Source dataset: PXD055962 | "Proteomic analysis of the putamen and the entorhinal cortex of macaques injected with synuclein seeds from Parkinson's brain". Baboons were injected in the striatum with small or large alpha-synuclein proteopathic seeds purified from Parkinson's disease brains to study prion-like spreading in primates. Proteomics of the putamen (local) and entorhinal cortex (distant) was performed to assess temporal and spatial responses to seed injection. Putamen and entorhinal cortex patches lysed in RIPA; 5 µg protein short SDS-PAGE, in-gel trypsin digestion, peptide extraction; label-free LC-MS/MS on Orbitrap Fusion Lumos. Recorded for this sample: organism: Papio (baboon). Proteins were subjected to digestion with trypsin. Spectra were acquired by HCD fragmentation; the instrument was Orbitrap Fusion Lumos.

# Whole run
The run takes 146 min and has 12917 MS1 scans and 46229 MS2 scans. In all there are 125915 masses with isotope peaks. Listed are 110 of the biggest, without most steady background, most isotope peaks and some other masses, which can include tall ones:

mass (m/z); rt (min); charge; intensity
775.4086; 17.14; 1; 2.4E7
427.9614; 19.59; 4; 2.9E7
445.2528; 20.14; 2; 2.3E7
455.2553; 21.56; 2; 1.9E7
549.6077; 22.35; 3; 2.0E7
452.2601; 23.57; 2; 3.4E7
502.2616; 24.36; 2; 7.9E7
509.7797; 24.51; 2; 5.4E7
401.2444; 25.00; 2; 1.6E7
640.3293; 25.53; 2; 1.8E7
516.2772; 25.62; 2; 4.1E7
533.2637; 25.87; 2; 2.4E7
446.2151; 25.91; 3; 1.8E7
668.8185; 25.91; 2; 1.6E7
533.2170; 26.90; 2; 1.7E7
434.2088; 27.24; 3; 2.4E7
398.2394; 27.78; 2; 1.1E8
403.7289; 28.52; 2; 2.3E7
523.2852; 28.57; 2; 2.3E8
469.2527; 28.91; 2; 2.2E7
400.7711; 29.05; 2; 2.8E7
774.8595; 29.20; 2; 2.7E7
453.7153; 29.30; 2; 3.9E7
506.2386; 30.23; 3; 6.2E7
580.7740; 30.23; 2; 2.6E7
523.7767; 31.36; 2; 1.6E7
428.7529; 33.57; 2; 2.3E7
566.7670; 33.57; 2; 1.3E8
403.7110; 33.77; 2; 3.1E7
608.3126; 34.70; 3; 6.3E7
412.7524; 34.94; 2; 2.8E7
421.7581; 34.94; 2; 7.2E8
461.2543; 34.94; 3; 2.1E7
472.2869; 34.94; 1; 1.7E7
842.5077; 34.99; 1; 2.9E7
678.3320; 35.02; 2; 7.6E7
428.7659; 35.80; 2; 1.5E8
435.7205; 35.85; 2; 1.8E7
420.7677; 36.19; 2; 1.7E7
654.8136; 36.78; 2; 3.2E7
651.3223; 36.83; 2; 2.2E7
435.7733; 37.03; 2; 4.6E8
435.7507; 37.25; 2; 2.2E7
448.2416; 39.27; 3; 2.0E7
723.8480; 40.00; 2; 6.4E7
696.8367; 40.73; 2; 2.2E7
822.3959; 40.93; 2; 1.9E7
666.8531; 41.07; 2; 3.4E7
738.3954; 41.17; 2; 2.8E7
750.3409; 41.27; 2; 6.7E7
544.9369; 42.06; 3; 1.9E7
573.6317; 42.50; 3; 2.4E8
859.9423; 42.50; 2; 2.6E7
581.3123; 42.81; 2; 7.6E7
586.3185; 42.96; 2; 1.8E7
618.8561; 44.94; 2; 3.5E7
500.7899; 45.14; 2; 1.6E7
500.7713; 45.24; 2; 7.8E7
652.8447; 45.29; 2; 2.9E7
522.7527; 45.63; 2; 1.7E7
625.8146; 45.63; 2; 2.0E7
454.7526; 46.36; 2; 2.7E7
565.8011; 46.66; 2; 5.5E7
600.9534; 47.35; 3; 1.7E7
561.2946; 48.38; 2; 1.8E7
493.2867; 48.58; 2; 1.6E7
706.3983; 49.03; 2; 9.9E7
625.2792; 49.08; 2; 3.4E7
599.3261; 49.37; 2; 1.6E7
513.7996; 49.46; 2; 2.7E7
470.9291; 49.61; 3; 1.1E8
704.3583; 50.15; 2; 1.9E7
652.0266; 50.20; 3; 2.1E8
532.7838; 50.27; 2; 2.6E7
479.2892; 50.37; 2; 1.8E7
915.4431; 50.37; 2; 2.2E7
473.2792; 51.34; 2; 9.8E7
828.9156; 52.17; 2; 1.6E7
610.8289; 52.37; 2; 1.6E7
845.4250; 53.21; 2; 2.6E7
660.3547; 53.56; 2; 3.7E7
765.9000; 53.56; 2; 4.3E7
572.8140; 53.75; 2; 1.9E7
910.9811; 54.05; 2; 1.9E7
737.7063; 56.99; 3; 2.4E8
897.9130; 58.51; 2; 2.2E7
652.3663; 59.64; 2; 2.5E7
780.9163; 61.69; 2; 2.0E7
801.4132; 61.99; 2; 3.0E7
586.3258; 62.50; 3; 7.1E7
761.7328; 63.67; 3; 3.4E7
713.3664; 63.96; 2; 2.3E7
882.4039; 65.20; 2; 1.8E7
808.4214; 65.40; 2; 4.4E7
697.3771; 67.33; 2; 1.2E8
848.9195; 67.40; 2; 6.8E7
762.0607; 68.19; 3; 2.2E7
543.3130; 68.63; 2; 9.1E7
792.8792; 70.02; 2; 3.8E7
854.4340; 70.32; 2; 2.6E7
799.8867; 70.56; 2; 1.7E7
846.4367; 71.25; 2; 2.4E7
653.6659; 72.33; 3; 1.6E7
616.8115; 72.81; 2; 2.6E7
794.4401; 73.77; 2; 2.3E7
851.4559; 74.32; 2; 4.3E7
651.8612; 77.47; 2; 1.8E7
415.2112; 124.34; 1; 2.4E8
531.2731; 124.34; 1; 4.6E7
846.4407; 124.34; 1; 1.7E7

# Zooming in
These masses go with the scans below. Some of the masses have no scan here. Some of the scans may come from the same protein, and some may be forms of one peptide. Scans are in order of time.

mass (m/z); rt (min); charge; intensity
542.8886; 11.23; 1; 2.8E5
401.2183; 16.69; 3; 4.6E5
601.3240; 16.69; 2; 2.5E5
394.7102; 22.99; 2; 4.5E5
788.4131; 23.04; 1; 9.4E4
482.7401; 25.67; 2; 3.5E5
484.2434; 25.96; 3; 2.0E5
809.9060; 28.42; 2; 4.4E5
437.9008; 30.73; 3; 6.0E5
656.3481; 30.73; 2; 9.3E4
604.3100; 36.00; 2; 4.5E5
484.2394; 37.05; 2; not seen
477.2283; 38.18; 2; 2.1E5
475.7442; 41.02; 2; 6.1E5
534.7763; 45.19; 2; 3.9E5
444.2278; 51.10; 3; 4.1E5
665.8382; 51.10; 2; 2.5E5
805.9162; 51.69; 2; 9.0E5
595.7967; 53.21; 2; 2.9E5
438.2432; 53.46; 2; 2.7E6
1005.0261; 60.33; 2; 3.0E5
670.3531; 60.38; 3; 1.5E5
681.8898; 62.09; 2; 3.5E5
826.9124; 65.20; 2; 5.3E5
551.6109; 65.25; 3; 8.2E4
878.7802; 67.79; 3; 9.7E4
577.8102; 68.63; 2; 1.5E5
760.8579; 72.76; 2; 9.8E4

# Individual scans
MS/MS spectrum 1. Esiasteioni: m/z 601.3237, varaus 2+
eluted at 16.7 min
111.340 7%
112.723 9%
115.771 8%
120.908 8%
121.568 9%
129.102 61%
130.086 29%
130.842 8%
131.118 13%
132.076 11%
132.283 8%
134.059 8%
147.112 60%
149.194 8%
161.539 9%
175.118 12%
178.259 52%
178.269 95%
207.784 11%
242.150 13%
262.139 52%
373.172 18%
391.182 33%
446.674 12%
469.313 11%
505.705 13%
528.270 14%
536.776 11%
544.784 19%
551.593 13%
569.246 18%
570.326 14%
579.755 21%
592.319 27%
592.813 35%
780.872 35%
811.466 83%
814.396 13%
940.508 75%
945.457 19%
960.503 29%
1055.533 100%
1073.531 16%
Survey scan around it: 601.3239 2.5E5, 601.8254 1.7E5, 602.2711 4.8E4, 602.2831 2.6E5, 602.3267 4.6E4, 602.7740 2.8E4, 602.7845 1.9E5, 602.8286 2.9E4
Top candidate: LQQKLAEEDK - 0.99
From: Mirror-image polydactyly 1 (MIPOL1, A0A2I3LFZ0, Papio anubis)
Ion assignments: 147.112 [y1] | 262.139 [y2] | 391.182 [y3] | 960.503 [y8] | 544.784 [y9^2] | 242.150 [b2] | 811.466 [b7] | 940.508 [b8] | 1055.533 [b9] | 528.270 [b9^2] | 129.102 [y1-H2O] | 130.086 [y1-NH3] | 373.172 [y3-H2O] | 592.319 [parent-H2O^2] | 592.813 [parent-NH3^2]

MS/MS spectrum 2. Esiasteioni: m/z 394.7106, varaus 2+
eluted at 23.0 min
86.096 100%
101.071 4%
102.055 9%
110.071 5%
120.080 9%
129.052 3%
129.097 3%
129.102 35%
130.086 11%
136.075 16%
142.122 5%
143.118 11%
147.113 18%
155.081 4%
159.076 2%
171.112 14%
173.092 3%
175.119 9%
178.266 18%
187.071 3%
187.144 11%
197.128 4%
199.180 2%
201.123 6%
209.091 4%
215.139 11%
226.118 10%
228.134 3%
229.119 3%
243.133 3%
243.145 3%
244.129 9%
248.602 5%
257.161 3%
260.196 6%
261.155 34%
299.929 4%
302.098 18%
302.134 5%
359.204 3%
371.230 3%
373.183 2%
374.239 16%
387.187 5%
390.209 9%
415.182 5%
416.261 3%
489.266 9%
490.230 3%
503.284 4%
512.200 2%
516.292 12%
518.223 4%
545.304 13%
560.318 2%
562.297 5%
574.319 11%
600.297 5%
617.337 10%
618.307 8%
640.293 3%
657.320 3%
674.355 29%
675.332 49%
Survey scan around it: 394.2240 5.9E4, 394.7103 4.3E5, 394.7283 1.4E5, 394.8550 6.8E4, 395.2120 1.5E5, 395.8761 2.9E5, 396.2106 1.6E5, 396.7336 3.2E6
Top candidate: LGEDLNK - 0.99
From: Cytoplasmic dynein 1 heavy chain 1 (DYNC1H1, A0A2I3M4W4, Papio anubis)
Ion assignments: 147.113 [y1] | 261.155 [y2] | 374.239 [y3] | 489.266 [y4] | 618.307 [y5] | 675.332 [y6] | 171.112 [b2] | 415.182 [b4] | 129.102 [y1-H2O] | 130.086 [y1-NH3] | 243.145 [y2-H2O] | 244.129 [y2-NH3] | 600.297 [y5-H2O] | 657.320 [y6-H2O] | 143.118 [a2] | 387.187 [a4] | 159.076 [internal GE-CO] | 187.071 [internal GE] | 201.123 [internal DL-CO] | 228.134 [internal LN] | 229.119 [internal DL] | 302.098 [internal GED] | 86.096 [imm. L/I] | 102.055 [imm. E]

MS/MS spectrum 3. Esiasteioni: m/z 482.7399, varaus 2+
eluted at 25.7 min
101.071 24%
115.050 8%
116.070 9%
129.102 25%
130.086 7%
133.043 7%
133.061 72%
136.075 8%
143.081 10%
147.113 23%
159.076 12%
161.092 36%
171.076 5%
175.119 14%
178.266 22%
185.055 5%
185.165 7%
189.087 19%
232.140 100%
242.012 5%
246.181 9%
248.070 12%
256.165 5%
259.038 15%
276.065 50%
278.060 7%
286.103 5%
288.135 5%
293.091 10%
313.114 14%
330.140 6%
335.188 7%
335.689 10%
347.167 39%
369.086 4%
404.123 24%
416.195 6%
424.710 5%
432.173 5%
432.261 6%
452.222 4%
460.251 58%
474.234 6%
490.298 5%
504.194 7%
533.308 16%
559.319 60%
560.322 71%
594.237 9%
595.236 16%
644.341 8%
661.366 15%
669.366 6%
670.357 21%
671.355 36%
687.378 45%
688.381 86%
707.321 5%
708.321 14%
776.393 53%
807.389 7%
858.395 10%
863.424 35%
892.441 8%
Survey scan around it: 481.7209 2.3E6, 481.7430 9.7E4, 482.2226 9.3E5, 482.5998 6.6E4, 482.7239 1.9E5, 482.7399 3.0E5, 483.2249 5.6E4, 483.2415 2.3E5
Top candidate: TSDQTWVK - 0.99
From: Cytoplasmic dynein 1 heavy chain 1 (DYNC1H1, A0A2I3M4W4, Papio anubis)
Ion assignments: 147.113 [y1] | 246.181 [y2] | 432.261 [y3] | 533.308 [y4] | 661.366 [y5] | 776.393 [y6] | 863.424 [y7] | 189.087 [b2] | 432.173 [b4] | 129.102 [y1-H2O] | 130.086 [y1-NH3] | 644.341 [y5-NH3] | 171.076 [b2-H2O] | 286.103 [b3-H2O] | 161.092 [a2] | 101.071 [imm. Q]

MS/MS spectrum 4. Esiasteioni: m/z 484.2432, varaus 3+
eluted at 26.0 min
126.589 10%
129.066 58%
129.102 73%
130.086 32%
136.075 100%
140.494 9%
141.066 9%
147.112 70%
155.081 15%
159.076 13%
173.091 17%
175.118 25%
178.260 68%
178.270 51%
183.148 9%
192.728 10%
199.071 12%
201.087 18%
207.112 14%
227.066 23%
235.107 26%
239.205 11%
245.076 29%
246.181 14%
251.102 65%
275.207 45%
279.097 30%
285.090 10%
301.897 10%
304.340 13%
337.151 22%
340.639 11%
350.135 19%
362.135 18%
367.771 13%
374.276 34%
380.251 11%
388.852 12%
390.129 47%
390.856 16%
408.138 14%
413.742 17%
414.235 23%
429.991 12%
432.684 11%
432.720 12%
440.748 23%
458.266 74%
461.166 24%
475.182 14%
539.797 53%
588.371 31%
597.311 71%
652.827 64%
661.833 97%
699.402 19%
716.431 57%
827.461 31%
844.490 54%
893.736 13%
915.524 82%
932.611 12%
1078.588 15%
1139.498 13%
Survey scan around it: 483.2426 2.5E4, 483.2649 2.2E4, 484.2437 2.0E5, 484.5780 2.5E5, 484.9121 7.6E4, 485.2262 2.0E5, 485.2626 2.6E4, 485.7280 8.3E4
Top candidate: GAEDYAQQDVVKK - 0.99
From: 2',3'-cyclic-nucleotide 3'-phosphodiesterase (CNP, A0A096P5R1, Papio anubis)
Ion assignments: 147.112 [y1] | 275.207 [y2] | 374.276 [y3] | 588.371 [y5] | 716.431 [y6] | 844.490 [y7] | 915.524 [y8] | 458.266 [y8^2] | 1078.588 [y9] | 539.797 [y9^2] | 597.311 [y10^2] | 661.833 [y11^2] | 129.066 [b2] | 129.102 [y1-H2O] | 130.086 [y1-NH3] | 699.402 [y6-NH3] | 827.461 [y7-NH3] | 413.742 [y7-H2O^2] | 414.235 [y7-NH3^2] | 652.827 [y11-H2O^2] | 173.091 [internal AE-CO] | 201.087 [internal AE] | 207.112 [internal YA-CO] | 227.066 [internal ED-H2O] | 235.107 [internal YA] | 245.076 [internal ED] | 251.102 [internal DY-CO] | 279.097 [internal DY] | 350.135 [internal DYA] | 390.129 [internal EDY-H2O] | 408.138 [internal EDY] | 136.075 [imm. Y]

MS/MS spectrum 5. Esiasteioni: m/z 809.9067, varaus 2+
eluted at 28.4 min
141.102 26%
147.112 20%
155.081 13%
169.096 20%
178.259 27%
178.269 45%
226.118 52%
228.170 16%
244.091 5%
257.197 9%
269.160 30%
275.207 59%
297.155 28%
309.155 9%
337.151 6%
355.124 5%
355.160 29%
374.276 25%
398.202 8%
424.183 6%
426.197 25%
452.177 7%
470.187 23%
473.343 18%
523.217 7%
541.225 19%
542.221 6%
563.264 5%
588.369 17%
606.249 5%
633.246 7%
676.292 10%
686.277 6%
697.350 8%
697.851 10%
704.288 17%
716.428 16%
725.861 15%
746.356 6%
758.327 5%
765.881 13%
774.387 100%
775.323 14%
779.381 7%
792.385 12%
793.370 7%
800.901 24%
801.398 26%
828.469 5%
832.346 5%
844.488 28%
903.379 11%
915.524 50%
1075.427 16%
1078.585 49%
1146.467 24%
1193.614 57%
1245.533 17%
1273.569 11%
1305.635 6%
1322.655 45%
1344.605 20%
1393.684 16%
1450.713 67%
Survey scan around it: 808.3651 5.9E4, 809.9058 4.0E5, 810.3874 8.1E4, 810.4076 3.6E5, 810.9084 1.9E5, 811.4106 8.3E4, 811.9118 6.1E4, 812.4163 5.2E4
Against scan 4, this peptide measures about 168.09 Da heavier. Recurring here: scan 4's y1, y2, y3, y5, y6, y7, y8 and y9. Shifted by that mass: that scan's b2 to 297.155 (b4 here).
Top candidate: APGAEDYAQQDVVKK - 0.99
From: 2',3'-cyclic-nucleotide 3'-phosphodiesterase (CNP, A0A096P5R1, Papio anubis)
Ion assignments: 147.112 [y1] | 275.207 [y2] | 374.276 [y3] | 473.343 [y4] | 588.369 [y5] | 716.428 [y6] | 844.488 [y7] | 915.524 [y8] | 1078.585 [y9] | 1193.614 [y10] | 1322.655 [y11] | 1393.684 [y12] | 697.350 [y12^2] | 1450.713 [y13] | 725.861 [y13^2] | 774.387 [y14^2] | 169.096 [b2] | 226.118 [b3] | 297.155 [b4] | 426.197 [b5] | 541.225 [b6] | 704.288 [b7] | 775.323 [b8] | 903.379 [b9] | 1146.467 [b11] | 1245.533 [b12] | 1344.605 [b13] | 257.197 [y2-H2O] | 1305.635 [y11-NH3] | 523.217 [b6-H2O] | 686.277 [b7-H2O] | 141.102 [a2] | 269.160 [a4] | 398.202 [a5] | 676.292 [a7] | 800.901 [parent-H2O^2] | 801.398 [parent-NH3^2] | 155.081 [internal PG] | 228.170 [internal VK] | 244.091 [internal QD] | 355.160 [internal PGAE] | 470.187 [internal PGAED] | 633.246 [internal PGAEDY] | 697.851 [y12^2 iso1]

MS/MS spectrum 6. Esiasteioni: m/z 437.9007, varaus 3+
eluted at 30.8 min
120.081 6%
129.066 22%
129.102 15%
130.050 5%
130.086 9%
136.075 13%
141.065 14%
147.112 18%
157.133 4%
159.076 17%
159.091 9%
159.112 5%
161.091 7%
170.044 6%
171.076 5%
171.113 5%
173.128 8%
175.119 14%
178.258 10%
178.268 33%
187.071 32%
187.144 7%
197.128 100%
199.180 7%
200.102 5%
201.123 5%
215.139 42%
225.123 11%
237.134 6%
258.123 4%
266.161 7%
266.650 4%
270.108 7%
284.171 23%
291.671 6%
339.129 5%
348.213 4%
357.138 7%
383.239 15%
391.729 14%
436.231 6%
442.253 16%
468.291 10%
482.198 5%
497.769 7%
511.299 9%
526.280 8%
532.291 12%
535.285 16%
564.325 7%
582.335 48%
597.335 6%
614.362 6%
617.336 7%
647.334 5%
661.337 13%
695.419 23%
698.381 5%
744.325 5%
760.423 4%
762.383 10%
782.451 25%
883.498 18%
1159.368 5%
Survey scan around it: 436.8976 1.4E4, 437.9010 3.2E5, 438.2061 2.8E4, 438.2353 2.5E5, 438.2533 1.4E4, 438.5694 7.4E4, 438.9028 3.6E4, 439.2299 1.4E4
Top candidate: EIGETSLAQVHK - 0.99
From: Neurocan core protein (NCAN, A0A0A0MXI6, Papio anubis)
Ion assignments: 147.112 [y1] | 284.171 [y2] | 383.239 [y3] | 511.299 [y4] | 582.335 [y5] | 291.671 [y5^2] | 695.419 [y6] | 348.213 [y6^2] | 782.451 [y7] | 391.729 [y7^2] | 883.498 [y8] | 442.253 [y8^2] | 535.285 [y10^2] | 129.102 [y1-H2O] | 130.086 [y1-NH3] | 266.161 [y2-H2O] | 497.769 [y9-H2O^2] | 526.280 [y10-H2O^2] | 225.123 [b2-H2O] | 215.139 [a2] | 436.231 [internal AQVH]

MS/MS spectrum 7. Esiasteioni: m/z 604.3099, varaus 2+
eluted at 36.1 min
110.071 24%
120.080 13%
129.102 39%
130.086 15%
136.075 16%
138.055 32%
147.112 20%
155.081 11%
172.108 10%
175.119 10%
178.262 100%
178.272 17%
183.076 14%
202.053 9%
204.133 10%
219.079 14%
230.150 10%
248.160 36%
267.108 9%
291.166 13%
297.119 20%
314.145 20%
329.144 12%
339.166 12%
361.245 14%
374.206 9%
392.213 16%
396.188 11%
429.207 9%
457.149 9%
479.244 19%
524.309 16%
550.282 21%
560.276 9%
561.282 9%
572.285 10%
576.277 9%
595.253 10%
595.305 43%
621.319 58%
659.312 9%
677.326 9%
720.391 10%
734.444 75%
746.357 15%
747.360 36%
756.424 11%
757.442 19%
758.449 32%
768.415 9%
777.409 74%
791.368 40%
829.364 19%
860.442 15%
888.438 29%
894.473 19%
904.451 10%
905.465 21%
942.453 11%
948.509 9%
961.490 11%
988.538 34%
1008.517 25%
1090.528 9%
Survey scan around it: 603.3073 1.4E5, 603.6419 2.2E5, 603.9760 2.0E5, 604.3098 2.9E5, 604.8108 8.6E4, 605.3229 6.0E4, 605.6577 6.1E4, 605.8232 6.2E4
Top candidate: QANC[+57.0215]PLYITK - 0.99
From: Dihydropyrimidinase-related protein 4 (DPYSL4, A0A096NSV5, Papio anubis)
Ion assignments: 147.112 [y1] | 248.160 [y2] | 361.245 [y3] | 524.309 [y4] | 734.444 [y6] | 894.473 [y7] | 1008.517 [y8] | 314.145 [b3] | 129.102 [y1-H2O] | 130.086 [y1-NH3] | 230.150 [y2-H2O] | 183.076 [b2-NH3] | 297.119 [b3-NH3] | 457.149 [b4-NH3] | 829.364 [b7-H2O] | 942.453 [b8-H2O] | 172.108 [a2] | 595.305 [parent-H2O^2] | 374.206 [internal PLY] | 136.075 [imm. Y]

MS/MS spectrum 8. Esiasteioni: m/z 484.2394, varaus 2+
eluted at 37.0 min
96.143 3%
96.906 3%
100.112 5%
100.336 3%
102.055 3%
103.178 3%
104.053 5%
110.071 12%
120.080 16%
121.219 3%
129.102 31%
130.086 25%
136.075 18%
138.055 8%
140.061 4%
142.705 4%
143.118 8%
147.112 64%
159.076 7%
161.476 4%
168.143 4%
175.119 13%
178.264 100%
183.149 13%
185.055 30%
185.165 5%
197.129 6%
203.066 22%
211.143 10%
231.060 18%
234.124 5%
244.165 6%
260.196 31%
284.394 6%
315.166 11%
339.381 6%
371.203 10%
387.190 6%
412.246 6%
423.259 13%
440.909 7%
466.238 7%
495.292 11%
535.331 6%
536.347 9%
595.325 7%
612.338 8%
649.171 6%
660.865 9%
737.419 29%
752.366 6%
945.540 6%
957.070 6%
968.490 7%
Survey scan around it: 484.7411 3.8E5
Top candidate: DDSNLYIK - 0.99
From: C-1-tetrahydrofolate synthase, cytoplasmic (A0A8I5NUH9, Papio anubis)
Ion assignments: 147.112 [y1] | 260.196 [y2] | 423.259 [y3] | 536.347 [y4] | 737.419 [y6] | 231.060 [b2] | 129.102 [y1-H2O] | 130.086 [y1-NH3] | 203.066 [a2] | 315.166 [internal SNL] | 136.075 [imm. Y]

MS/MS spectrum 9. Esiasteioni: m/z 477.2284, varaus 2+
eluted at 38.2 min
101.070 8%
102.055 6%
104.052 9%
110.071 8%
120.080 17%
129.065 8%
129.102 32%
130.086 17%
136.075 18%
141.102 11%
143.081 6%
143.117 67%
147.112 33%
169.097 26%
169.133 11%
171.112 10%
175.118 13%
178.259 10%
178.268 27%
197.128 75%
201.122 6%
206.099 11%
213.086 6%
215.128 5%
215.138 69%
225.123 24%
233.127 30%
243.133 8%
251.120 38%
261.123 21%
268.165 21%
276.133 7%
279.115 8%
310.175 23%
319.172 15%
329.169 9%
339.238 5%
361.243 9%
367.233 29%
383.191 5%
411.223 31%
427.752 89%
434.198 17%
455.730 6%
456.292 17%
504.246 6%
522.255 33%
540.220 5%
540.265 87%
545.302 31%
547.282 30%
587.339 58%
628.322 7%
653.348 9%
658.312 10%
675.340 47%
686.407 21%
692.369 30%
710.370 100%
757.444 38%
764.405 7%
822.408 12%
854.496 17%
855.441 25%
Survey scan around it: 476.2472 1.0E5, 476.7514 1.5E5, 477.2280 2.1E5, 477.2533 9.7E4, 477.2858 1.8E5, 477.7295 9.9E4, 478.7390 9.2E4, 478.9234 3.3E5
Top candidate: MFQIDSGR - 0.99
From: Calcium-transporting ATPase (ATP2B2, A0A2I3LLL0, Papio anubis)
Ion assignments: 175.118 [y1] | 319.172 [y3] | 434.198 [y4] | 547.282 [y5] | 675.340 [y6] | 822.408 [y7] | 279.115 [b2] | 658.312 [y6-NH3] | 329.169 [y6-H2O^2] | 251.120 [a2] | 101.070 [imm. Q] | 104.052 [imm. M] | 120.080 [imm. F]
Probable co-eluting peptide: ELGIETYK (2+, m/z 476.75): 147.112 [y1] | 243.133 [b2] | 310.175 [y2] | 411.223 [y3] | 540.265 [y4] | 653.348 [y5] | 710.370 [y6]

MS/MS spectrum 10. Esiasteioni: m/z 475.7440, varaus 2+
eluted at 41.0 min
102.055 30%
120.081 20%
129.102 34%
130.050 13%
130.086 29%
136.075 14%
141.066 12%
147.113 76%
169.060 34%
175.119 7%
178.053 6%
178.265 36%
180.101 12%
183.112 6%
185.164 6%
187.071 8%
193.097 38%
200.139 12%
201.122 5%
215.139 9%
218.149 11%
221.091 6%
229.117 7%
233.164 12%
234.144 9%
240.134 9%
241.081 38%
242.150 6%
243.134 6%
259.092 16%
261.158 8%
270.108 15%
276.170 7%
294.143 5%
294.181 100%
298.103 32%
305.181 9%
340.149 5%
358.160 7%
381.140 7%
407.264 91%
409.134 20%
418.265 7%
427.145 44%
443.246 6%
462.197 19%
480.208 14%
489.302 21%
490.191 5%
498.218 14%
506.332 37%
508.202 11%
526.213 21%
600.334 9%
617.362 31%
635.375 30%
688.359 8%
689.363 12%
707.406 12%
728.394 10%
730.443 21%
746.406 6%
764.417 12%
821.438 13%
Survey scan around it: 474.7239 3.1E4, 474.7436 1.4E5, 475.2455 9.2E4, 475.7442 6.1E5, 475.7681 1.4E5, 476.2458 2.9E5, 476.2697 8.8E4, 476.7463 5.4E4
Top candidate: EGEEVLFK - 0.99
From: Cytoplasmic dynein 1 heavy chain 1 (DYNC1H1, A0A2I3M4W4, Papio anubis)
Ion assignments: 147.113 [y1] | 294.181 [y2] | 407.264 [y3] | 506.332 [y4] | 635.375 [y5] | 764.417 [y6] | 821.438 [y7] | 187.071 [b2] | 129.102 [y1-H2O] | 130.086 [y1-NH3] | 276.170 [y2-H2O] | 489.302 [y4-NH3] | 617.362 [y5-H2O] | 746.406 [y6-H2O] | 169.060 [b2-H2O] | 298.103 [b3-H2O] | 427.145 [b4-H2O] | 526.213 [b5-H2O] | 102.055 [a1] | 201.122 [internal EV-CO] | 229.117 [internal EV] | 233.164 [internal LF-CO] | 241.081 [internal EE-H2O] | 259.092 [internal EE] | 261.158 [internal LF] | 340.149 [internal EEV-H2O] | 358.160 [internal EEV] | 120.081 [imm. F]

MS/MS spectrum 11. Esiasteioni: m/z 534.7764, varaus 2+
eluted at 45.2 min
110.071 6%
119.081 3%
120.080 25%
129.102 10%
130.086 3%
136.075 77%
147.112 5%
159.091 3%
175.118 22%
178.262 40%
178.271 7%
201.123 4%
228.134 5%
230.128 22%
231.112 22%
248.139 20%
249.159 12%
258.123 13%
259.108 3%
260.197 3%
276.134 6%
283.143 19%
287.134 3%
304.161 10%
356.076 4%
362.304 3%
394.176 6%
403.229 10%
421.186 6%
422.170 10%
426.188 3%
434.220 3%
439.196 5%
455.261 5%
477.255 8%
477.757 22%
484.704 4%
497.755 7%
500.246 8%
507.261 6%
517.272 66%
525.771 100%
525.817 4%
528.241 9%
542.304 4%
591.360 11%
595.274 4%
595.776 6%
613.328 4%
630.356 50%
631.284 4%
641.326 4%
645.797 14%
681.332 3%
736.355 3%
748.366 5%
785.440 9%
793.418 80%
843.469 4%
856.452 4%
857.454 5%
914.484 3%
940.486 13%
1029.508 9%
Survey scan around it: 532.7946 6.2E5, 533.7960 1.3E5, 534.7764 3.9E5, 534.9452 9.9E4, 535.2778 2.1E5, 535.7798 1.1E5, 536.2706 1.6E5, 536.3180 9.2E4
Top candidate: QFYINVER - 0.99
From: RNA helicase (EIF4A2, A0A096MMP1, Papio anubis)
Ion assignments: 175.118 [y1] | 304.161 [y2] | 403.229 [y3] | 517.272 [y4] | 630.356 [y5] | 793.418 [y6] | 940.486 [y7] | 276.134 [b2] | 439.196 [b3] | 287.134 [y2-NH3] | 500.246 [y4-NH3] | 613.328 [y5-NH3] | 258.123 [b2-H2O] | 259.108 [b2-NH3] | 421.186 [b3-H2O] | 422.170 [b3-NH3] | 748.366 [b6-NH3] | 248.139 [a2] | 525.771 [parent-H2O^2] | 228.134 [internal IN] | 120.080 [imm. F] | 136.075 [imm. Y]

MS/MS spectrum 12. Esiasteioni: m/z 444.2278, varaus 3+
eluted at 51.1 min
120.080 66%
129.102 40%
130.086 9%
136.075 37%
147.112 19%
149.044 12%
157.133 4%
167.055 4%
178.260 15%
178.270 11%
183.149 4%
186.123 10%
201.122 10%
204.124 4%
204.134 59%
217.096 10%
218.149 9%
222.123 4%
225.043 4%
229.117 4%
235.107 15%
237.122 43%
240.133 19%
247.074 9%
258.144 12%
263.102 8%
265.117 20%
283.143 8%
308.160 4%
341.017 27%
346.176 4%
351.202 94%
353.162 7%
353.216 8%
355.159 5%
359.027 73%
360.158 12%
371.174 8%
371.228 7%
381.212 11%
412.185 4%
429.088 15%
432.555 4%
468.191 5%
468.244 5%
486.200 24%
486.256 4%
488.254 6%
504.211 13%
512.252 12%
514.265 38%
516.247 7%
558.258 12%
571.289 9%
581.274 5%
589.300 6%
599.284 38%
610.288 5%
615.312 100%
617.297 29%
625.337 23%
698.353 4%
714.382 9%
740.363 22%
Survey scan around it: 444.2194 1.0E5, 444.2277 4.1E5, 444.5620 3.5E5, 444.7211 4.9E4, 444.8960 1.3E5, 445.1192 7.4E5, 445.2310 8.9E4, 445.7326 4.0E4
Top candidate: EKMDLVTYFGK - 0.99
From: 2',3'-cyclic-nucleotide 3'-phosphodiesterase (CNP, A0A096P5R1, Papio anubis)
Ion assignments: 147.112 [y1] | 204.134 [y2] | 351.202 [y3] | 514.265 [y4] | 615.312 [y5] | 308.160 [y5^2] | 714.382 [y6] | 258.144 [b2] | 504.211 [b4] | 617.297 [b5] | 129.102 [y1-H2O] | 130.086 [y1-NH3] | 186.123 [y2-H2O] | 240.133 [b2-H2O] | 371.174 [b3-H2O] | 486.200 [b4-H2O] | 599.284 [b5-H2O] | 698.353 [b6-H2O] | 589.300 [a5] | 201.122 [internal VT] | 229.117 [internal DL] | 237.122 [internal TY-CO] | 247.074 [internal MD] | 265.117 [internal TY] | 360.158 [internal MDL] | 412.185 [internal TYF] | 488.254 [internal KMDL] | 120.080 [imm. F] | 136.075 [imm. Y]

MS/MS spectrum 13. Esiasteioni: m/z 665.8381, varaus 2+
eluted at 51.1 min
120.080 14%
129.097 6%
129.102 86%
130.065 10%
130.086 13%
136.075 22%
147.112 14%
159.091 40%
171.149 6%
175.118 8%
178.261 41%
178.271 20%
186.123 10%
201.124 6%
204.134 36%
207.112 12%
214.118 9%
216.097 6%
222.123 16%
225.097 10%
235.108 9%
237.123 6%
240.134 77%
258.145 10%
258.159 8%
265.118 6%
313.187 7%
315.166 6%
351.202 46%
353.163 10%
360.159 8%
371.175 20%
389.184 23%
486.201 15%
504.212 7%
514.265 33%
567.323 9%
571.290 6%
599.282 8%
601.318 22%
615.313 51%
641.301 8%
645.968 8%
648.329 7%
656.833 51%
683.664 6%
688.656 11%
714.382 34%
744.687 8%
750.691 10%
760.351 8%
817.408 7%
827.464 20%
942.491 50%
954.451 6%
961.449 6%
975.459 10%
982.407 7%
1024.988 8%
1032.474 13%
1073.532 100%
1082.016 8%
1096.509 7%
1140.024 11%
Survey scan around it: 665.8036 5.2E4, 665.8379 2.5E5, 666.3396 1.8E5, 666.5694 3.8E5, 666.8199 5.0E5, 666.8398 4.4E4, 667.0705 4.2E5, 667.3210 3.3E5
Same neutral mass as scan 12, in a different charge state and at about the same time. Shared peaks include that scan's b2, b4, y1, y2, y3, y4, y5 and y6.
Top candidate: EKMDLVTYFGK - 0.99
From: 2',3'-cyclic-nucleotide 3'-phosphodiesterase (CNP, A0A096P5R1, Papio anubis)
Ion assignments: 147.112 [y1] | 204.134 [y2] | 351.202 [y3] | 514.265 [y4] | 615.313 [y5] | 714.382 [y6] | 827.464 [y7] | 942.491 [y8] | 1073.532 [y9] | 601.318 [y10^2] | 258.145 [b2] | 389.184 [b3] | 504.212 [b4] | 817.408 [b7] | 129.102 [y1-H2O] | 130.086 [y1-NH3] | 186.123 [y2-H2O] | 240.134 [b2-H2O] | 371.175 [b3-H2O] | 486.201 [b4-H2O] | 599.282 [b5-H2O] | 656.833 [parent-H2O^2] | 201.124 [internal VT] | 237.123 [internal TY-CO] | 265.118 [internal TY] | 360.159 [internal MDL] | 120.080 [imm. F] | 136.075 [imm. Y]

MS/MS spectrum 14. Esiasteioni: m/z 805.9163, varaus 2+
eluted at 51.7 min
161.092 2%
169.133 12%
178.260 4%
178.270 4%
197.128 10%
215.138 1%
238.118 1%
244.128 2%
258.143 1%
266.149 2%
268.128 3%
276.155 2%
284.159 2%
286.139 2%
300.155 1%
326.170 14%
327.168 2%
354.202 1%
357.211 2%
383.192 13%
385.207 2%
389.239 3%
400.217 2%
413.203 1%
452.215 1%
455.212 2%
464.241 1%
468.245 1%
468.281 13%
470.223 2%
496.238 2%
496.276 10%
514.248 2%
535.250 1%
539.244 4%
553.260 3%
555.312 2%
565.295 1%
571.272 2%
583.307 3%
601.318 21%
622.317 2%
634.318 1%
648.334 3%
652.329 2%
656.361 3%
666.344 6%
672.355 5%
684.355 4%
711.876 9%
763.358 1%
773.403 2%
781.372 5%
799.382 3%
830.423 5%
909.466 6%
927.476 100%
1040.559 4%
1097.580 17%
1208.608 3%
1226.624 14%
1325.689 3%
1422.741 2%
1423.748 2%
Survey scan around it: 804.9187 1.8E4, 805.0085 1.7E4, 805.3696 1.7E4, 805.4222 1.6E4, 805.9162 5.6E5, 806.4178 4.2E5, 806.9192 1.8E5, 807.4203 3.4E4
Top candidate: TSPVEGLPGTAPDLEK - 0.99
From: Calcium-transporting ATPase (ATP2B2, A0A2I3LLL0, Papio anubis)
Ion assignments: 276.155 [y2] | 389.239 [y3] | 601.318 [y5] | 672.355 [y6] | 773.403 [y7] | 830.423 [y8] | 927.476 [y9] | 464.241 [y9^2] | 1040.559 [y10] | 1097.580 [y11] | 1226.624 [y12] | 1325.689 [y13] | 1422.741 [y14] | 711.876 [y14^2] | 286.139 [b3] | 385.207 [b4] | 514.248 [b5] | 571.272 [b6] | 684.355 [b7] | 583.307 [y5-H2O] | 909.466 [y9-H2O] | 1208.608 [y12-H2O] | 268.128 [b3-H2O] | 496.238 [b5-H2O] | 553.260 [b6-H2O] | 666.344 [b7-H2O] | 161.092 [a2] | 258.143 [a3] | 357.211 [a4] | 656.361 [a7] | 169.133 [internal PV-CO] | 197.128 [internal PV] | 266.149 [internal SPV-H2O] | 284.159 [internal SPV] | 300.155 [internal EGL] | 326.170 [internal PVE] | 327.168 [internal PGTA] | 383.192 [internal PVEG] | 413.203 [internal SPVE] | 455.212 [internal PDLE] | 496.276 [internal PVEGL] | 539.244 [internal PGTAPD] | 1423.748 [y14 iso1]

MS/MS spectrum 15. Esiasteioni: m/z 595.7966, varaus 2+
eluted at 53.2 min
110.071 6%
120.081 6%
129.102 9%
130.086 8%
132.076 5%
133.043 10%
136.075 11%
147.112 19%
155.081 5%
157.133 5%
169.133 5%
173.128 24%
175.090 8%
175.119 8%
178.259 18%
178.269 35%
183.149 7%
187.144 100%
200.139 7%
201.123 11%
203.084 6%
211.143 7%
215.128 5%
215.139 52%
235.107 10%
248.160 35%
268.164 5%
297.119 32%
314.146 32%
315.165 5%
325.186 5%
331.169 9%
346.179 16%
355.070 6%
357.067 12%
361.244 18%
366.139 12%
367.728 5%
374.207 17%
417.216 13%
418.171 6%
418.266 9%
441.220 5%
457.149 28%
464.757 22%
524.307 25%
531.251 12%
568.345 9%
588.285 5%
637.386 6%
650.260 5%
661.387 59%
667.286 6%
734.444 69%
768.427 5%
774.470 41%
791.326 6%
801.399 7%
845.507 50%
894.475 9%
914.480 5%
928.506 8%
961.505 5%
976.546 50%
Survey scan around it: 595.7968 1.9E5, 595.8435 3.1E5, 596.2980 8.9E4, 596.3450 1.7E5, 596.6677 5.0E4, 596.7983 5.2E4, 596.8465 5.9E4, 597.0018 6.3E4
Against scan 7, this peptide measures about 17.03 Da lighter. Recurring here: that scan's y1, y2, y3, y4, y6 and y7. Shifted by that mass: scan 7's b3 to 297.119.
Top candidate: [-17.0265]-QANC[+57.0215]PLYITK - 0.99
From: Dihydropyrimidinase-related protein 4 (DPYSL4, A0A096NSV5, Papio anubis)
Ion assignments: 147.112 [y1] | 248.160 [y2] | 361.244 [y3] | 524.307 [y4] | 637.386 [y5] | 734.444 [y6] | 367.728 [y6^2] | 894.475 [y7] | 297.119 [b3] | 457.149 [b4] | 667.286 [b6] | 129.102 [y1-H2O] | 130.086 [y1-NH3] | 650.260 [b6-NH3] | 155.081 [a2] | 374.207 [internal PLY] | 133.043 [imm. C(cam)] | 136.075 [imm. Y]
Probable co-eluting peptide: TLMALGSVAVTK (2+, m/z 595.84): 215.139 [b2] | 346.179 [b3] | 417.216 [b4] | 418.266 [y4] | 661.387 [y7] | 774.470 [y8] | 845.507 [y9] | 976.546 [y10]

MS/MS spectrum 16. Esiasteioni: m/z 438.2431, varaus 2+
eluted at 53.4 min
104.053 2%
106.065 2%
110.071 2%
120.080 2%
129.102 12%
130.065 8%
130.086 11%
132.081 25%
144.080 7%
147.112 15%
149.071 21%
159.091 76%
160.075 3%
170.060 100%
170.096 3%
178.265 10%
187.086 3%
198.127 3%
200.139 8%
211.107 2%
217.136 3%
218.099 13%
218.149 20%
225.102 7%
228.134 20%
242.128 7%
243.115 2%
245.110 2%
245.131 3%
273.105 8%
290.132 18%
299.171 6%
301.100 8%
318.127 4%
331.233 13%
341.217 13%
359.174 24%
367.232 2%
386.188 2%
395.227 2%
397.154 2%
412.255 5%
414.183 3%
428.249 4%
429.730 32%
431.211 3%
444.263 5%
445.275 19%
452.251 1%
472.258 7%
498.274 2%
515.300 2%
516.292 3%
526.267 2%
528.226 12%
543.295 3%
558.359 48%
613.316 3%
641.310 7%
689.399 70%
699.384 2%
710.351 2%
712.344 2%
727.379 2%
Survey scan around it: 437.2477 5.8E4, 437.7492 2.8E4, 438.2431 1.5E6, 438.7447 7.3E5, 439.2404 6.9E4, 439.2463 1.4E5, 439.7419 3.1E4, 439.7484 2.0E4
Top candidate: WMLNLAK - 0.99
From: 2',3'-cyclic-nucleotide 3'-phosphodiesterase (CNP, A0A096P5R1, Papio anubis)
Ion assignments: 147.112 [y1] | 218.149 [y2] | 331.233 [y3] | 445.275 [y4] | 558.359 [y5] | 689.399 [y6] | 318.127 [b2] | 431.211 [b3] | 129.102 [y1-H2O] | 130.086 [y1-NH3] | 200.139 [y2-H2O] | 428.249 [y4-NH3] | 528.226 [b4-NH3] | 641.310 [b5-NH3] | 712.344 [b6-NH3] | 290.132 [a2] | 429.730 [parent-NH3^2] | 217.136 [internal ML-CO] | 228.134 [internal LN] | 245.131 [internal ML] | 299.171 [internal NLA] | 341.217 [internal LNL] | 359.174 [internal MLN] | 412.255 [internal LNLA] | 472.258 [internal MLNL] | 104.053 [imm. M] | 159.091 [imm. W]

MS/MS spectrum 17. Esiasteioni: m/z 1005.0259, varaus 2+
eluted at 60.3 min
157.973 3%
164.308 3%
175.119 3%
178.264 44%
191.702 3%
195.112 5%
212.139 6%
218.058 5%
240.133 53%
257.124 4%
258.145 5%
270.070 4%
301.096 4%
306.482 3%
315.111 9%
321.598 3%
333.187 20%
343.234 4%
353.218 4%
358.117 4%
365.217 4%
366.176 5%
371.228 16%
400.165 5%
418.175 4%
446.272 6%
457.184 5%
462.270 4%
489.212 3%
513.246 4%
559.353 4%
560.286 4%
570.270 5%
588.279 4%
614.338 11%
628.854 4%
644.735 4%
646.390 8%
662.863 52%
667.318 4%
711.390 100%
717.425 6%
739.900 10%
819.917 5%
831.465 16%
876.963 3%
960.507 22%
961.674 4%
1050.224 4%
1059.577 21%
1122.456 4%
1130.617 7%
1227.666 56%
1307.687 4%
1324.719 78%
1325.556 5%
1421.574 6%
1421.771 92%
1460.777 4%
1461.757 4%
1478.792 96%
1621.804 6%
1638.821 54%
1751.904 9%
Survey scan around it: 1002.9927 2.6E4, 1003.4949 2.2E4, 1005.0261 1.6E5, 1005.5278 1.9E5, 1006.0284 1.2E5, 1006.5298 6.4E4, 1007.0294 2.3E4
Top candidate: GTVLC[+57.0215]GPPPAVENASLIGTR - 0.99
From: Neurocan core protein (NCAN, A0A0A0MXI6, Papio anubis)
Ion assignments: 175.119 [y1] | 333.187 [y3] | 446.272 [y4] | 559.353 [y5] | 646.390 [y6] | 717.425 [y7] | 831.465 [y8] | 960.507 [y9] | 1059.577 [y10] | 1130.617 [y11] | 1227.666 [y12] | 614.338 [y12^2] | 1324.719 [y13] | 662.863 [y13^2] | 1421.771 [y14] | 711.390 [y14^2] | 1478.792 [y15] | 739.900 [y15^2] | 1638.821 [y16] | 819.917 [y16^2] | 1751.904 [y17] | 258.145 [b3] | 371.228 [b4] | 588.279 [b6] | 1307.687 [y13-NH3] | 1460.777 [y15-H2O] | 1461.757 [y15-NH3] | 1621.804 [y16-NH3] | 240.133 [b3-H2O] | 353.218 [b4-H2O] | 513.246 [b5-H2O] | 570.270 [b6-H2O] | 667.318 [b7-H2O] | 343.234 [a4] | 560.286 [a6] | 195.112 [internal PP] | 218.058 [internal C[+57.0215]G] | 315.111 [internal C[+57.0215]GP] | 365.217 [internal PPAV] | 462.270 [internal PPPAV]

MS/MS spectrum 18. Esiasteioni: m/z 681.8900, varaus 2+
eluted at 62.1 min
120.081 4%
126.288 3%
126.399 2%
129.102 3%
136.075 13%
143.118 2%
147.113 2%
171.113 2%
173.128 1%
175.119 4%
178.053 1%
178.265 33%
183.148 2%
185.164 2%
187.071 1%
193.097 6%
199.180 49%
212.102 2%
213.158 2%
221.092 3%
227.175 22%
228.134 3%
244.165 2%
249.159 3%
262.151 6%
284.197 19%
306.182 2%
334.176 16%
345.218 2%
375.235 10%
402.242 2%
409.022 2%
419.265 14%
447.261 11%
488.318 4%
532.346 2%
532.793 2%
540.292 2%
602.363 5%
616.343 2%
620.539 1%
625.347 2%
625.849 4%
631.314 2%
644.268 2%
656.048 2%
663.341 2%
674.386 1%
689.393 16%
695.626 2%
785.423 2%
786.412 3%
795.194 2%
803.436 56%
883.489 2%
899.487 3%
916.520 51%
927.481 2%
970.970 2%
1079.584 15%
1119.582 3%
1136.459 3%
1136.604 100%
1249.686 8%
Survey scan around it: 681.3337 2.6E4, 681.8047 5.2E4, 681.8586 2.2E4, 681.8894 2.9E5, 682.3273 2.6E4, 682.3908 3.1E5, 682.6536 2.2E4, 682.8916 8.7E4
Top candidate: ILGYLNSNILSR - 0.99
From: Transporter (SLC6A17, A0A096N2L2, Papio anubis)
Ion assignments: 175.119 [y1] | 262.151 [y2] | 375.235 [y3] | 488.318 [y4] | 602.363 [y5] | 689.393 [y6] | 803.436 [y7] | 916.520 [y8] | 1079.584 [y9] | 540.292 [y9^2] | 1136.604 [y10] | 1249.686 [y11] | 625.347 [y11^2] | 227.175 [b2] | 284.197 [b3] | 447.261 [b4] | 674.386 [b6] | 785.423 [y7-H2O] | 786.412 [y7-NH3] | 899.487 [y8-NH3] | 1119.582 [y10-NH3] | 616.343 [y11-H2O^2] | 199.180 [a2] | 419.265 [a4] | 143.118 [internal LG-CO] | 171.113 [internal LG] | 193.097 [internal GY-CO] | 221.092 [internal GY] | 228.134 [internal LN] | 334.176 [internal LGY] | 136.075 [imm. Y]

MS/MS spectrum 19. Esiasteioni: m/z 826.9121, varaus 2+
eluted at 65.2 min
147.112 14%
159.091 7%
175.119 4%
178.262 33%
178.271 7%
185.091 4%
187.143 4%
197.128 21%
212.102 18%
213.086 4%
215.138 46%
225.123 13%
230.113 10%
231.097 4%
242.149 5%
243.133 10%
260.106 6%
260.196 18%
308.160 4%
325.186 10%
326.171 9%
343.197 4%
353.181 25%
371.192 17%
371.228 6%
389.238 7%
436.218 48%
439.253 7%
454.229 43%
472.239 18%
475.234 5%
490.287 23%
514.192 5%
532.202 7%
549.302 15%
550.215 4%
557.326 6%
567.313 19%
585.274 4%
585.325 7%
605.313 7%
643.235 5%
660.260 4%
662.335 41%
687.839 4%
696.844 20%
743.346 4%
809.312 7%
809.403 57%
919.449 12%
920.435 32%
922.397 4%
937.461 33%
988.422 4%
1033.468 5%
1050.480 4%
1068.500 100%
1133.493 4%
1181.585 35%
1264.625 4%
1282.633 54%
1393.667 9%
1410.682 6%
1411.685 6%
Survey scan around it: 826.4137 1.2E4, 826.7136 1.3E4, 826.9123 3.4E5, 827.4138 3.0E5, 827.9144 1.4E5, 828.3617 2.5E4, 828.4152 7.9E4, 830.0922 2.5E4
Top candidate: EIQTLMQFGDTEIK - 0.99
From: Heat shock 70 kDa protein 12A (HSPA12A, A0A2I3LY16, Papio anubis)
Ion assignments: 147.112 [y1] | 260.196 [y2] | 389.238 [y3] | 490.287 [y4] | 605.313 [y5] | 662.335 [y6] | 809.403 [y7] | 937.461 [y8] | 1068.500 [y9] | 1181.585 [y10] | 1282.633 [y11] | 1410.682 [y12] | 243.133 [b2] | 371.192 [b3] | 472.239 [b4] | 585.325 [b5] | 371.228 [y3-H2O] | 919.449 [y8-H2O] | 920.435 [y8-NH3] | 1264.625 [y11-H2O] | 1393.667 [y12-NH3] | 696.844 [y12-H2O^2] | 225.123 [b2-H2O] | 353.181 [b3-H2O] | 454.229 [b4-H2O] | 567.313 [b5-H2O] | 215.138 [a2] | 343.197 [a3] | 557.326 [a5] | 212.102 [internal QT-H2O] | 213.086 [internal TE-H2O] | 230.113 [internal QT] | 231.097 [internal TE] | 242.149 [internal IQ] | 260.106 [internal MQ] | 1411.685 [y12 iso1]

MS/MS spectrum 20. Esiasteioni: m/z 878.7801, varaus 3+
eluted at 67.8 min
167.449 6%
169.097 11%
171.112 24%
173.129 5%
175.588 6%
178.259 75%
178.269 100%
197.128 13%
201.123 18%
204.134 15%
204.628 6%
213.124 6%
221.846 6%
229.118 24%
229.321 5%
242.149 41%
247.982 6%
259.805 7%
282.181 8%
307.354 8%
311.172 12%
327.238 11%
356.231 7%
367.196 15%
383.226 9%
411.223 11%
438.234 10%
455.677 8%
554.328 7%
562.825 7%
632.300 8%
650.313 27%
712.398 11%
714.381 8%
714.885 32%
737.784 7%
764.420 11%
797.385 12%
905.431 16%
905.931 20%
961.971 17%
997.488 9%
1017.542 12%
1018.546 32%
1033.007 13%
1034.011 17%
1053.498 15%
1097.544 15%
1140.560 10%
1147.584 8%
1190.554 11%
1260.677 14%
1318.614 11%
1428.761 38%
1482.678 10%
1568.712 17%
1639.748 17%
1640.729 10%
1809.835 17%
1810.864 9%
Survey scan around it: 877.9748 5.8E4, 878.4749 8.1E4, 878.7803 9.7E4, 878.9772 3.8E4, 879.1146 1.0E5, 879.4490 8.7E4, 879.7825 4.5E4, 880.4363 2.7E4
Top candidate: LGALSGAAALGLASYGAHGAQFPDAYGK - 0.99
From: Transmembrane protein 256 (TMEM256, A0A096P2P6, Papio anubis)
Ion assignments: 204.134 [y2] | 367.196 [y3] | 438.234 [y4] | 650.313 [y6] | 797.385 [y7] | 1053.498 [y10] | 1190.554 [y11] | 1318.614 [y13] | 1568.712 [y15] | 1639.748 [y16] | 905.431 [y18^2] | 961.971 [y19^2] | 997.488 [y20^2] | 1033.007 [y21^2] | 1140.560 [y24^2] | 171.112 [b2] | 242.149 [b3] | 712.398 [b9] | 175.588 [y3-NH3^2] | 632.300 [y6-H2O] | 905.931 [y18^2 iso1]

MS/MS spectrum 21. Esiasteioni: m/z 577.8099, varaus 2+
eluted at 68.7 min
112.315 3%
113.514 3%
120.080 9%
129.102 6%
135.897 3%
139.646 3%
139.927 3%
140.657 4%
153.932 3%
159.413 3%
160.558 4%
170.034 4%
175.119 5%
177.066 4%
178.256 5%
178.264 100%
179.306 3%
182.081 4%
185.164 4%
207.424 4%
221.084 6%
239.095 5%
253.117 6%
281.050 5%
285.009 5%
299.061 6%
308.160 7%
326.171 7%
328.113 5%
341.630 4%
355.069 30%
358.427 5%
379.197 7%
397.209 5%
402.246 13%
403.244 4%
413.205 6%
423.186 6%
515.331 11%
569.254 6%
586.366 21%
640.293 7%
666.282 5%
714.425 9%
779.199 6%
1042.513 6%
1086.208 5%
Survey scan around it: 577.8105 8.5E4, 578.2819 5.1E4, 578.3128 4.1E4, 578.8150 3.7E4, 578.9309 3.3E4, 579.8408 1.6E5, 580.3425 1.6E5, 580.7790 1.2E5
Top candidate: [-17.0265]-QESLQAILNR - 0.99
From: Microtubule actin crosslinking factor 1 (MACF1, A0A096N0N1, Papio anubis)
Ion assignments: 175.119 [y1] | 402.246 [y3] | 515.331 [y4] | 586.366 [y5] | 714.425 [y6] | 328.113 [b3] | 569.254 [b5] | 640.293 [b6] | 423.186 [b4-H2O]

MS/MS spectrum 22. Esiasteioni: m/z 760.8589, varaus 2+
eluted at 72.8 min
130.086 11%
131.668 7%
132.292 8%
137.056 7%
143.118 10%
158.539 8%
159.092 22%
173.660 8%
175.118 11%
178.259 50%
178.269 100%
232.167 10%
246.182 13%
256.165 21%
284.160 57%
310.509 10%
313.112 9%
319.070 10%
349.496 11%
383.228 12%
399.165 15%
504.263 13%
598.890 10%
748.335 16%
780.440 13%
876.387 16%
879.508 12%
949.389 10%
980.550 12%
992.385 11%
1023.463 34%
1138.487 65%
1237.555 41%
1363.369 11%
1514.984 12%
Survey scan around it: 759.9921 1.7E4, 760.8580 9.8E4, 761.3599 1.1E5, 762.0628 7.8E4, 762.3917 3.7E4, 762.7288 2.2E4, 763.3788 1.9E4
Top candidate: [+42.0106]-AGLVDFQDEEEVK - 0.99
From: Cytochrome c oxidase assembly factor 7 (COA7, A0A2I3LQR1, Papio anubis)
Ion assignments: 246.182 [y2] | 504.263 [y4] | 748.335 [y6] | 876.387 [y7] | 1023.463 [y8] | 1138.487 [y9] | 1237.555 [y10] | 284.160 [b3] | 383.228 [b4] | 130.086 [y1-NH3] | 256.165 [a3]

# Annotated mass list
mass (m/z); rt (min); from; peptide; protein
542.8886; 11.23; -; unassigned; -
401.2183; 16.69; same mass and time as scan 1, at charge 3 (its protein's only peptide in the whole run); LQQKLAEEDK; MIPOL1 (rests on one peptide)
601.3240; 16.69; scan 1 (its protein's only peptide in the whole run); LQQKLAEEDK; MIPOL1 (rests on one peptide)
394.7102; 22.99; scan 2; LGEDLNK; DYNC1H1
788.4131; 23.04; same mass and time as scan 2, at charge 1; LGEDLNK; DYNC1H1
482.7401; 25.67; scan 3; TSDQTWVK; DYNC1H1
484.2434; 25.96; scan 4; GAEDYAQQDVVKK; CNP
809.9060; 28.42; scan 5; APGAEDYAQQDVVKK; CNP
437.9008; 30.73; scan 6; EIGETSLAQVHK; NCAN
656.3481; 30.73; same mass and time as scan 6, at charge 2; EIGETSLAQVHK; NCAN
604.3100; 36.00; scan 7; QANC[+57.0215]PLYITK; DPYSL4
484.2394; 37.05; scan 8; DDSNLYIK; C-1-tetrahydrofolate synthase, cytoplasmic (A0A8I5NUH9)
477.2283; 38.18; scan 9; MFQIDSGR; ATP2B2
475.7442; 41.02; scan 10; EGEEVLFK; DYNC1H1
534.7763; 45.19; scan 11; QFYINVER; EIF4A2
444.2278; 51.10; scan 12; EKMDLVTYFGK; CNP
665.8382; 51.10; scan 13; EKMDLVTYFGK; CNP
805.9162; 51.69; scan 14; TSPVEGLPGTAPDLEK; ATP2B2
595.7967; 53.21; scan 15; [-17.0265]-QANC[+57.0215]PLYITK; DPYSL4
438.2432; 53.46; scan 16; WMLNLAK; CNP
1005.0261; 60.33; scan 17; GTVLC[+57.0215]GPPPAVENASLIGTR; NCAN
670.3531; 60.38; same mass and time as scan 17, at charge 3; GTVLC[+57.0215]GPPPAVENASLIGTR; NCAN
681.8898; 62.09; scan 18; ILGYLNSNILSR; SLC6A17
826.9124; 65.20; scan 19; EIQTLMQFGDTEIK; HSPA12A
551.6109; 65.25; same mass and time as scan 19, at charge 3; EIQTLMQFGDTEIK; HSPA12A
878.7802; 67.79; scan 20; LGALSGAAALGLASYGAHGAQFPDAYGK; TMEM256
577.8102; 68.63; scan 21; [-17.0265]-QESLQAILNR; MACF1
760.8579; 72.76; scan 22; [+42.0106]-AGLVDFQDEEEVK; COA7

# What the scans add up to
- Scans 2, 3 and 10: 3 peptides of Cytoplasmic dynein 1 heavy chain 1 (DYNC1H1, A0A2I3M4W4, Papio anubis). These scans cover residues 1072-1078, 1680-1687 and 2695-2702 of its 4646 residues.
- Scans 4, 5, 12, 13 and 16: 4 peptides of 2',3'-cyclic-nucleotide 3'-phosphodiesterase (CNP, A0A096P5R1, Papio anubis). These scans cover residues 234-244, 262-276 and 380-386 of its 421 residues.
- Scans 6 and 17: 2 peptides of Neurocan core protein (NCAN, A0A0A0MXI6, Papio anubis). These scans cover residues 707-718 and 1210-1229 of its 1320 residues.
- Scans 9 and 14: 2 peptides of Calcium-transporting ATPase (ATP2B2, A0A2I3LLL0, Papio anubis). These scans cover residues 62-77 and 976-983 of its 1243 residues.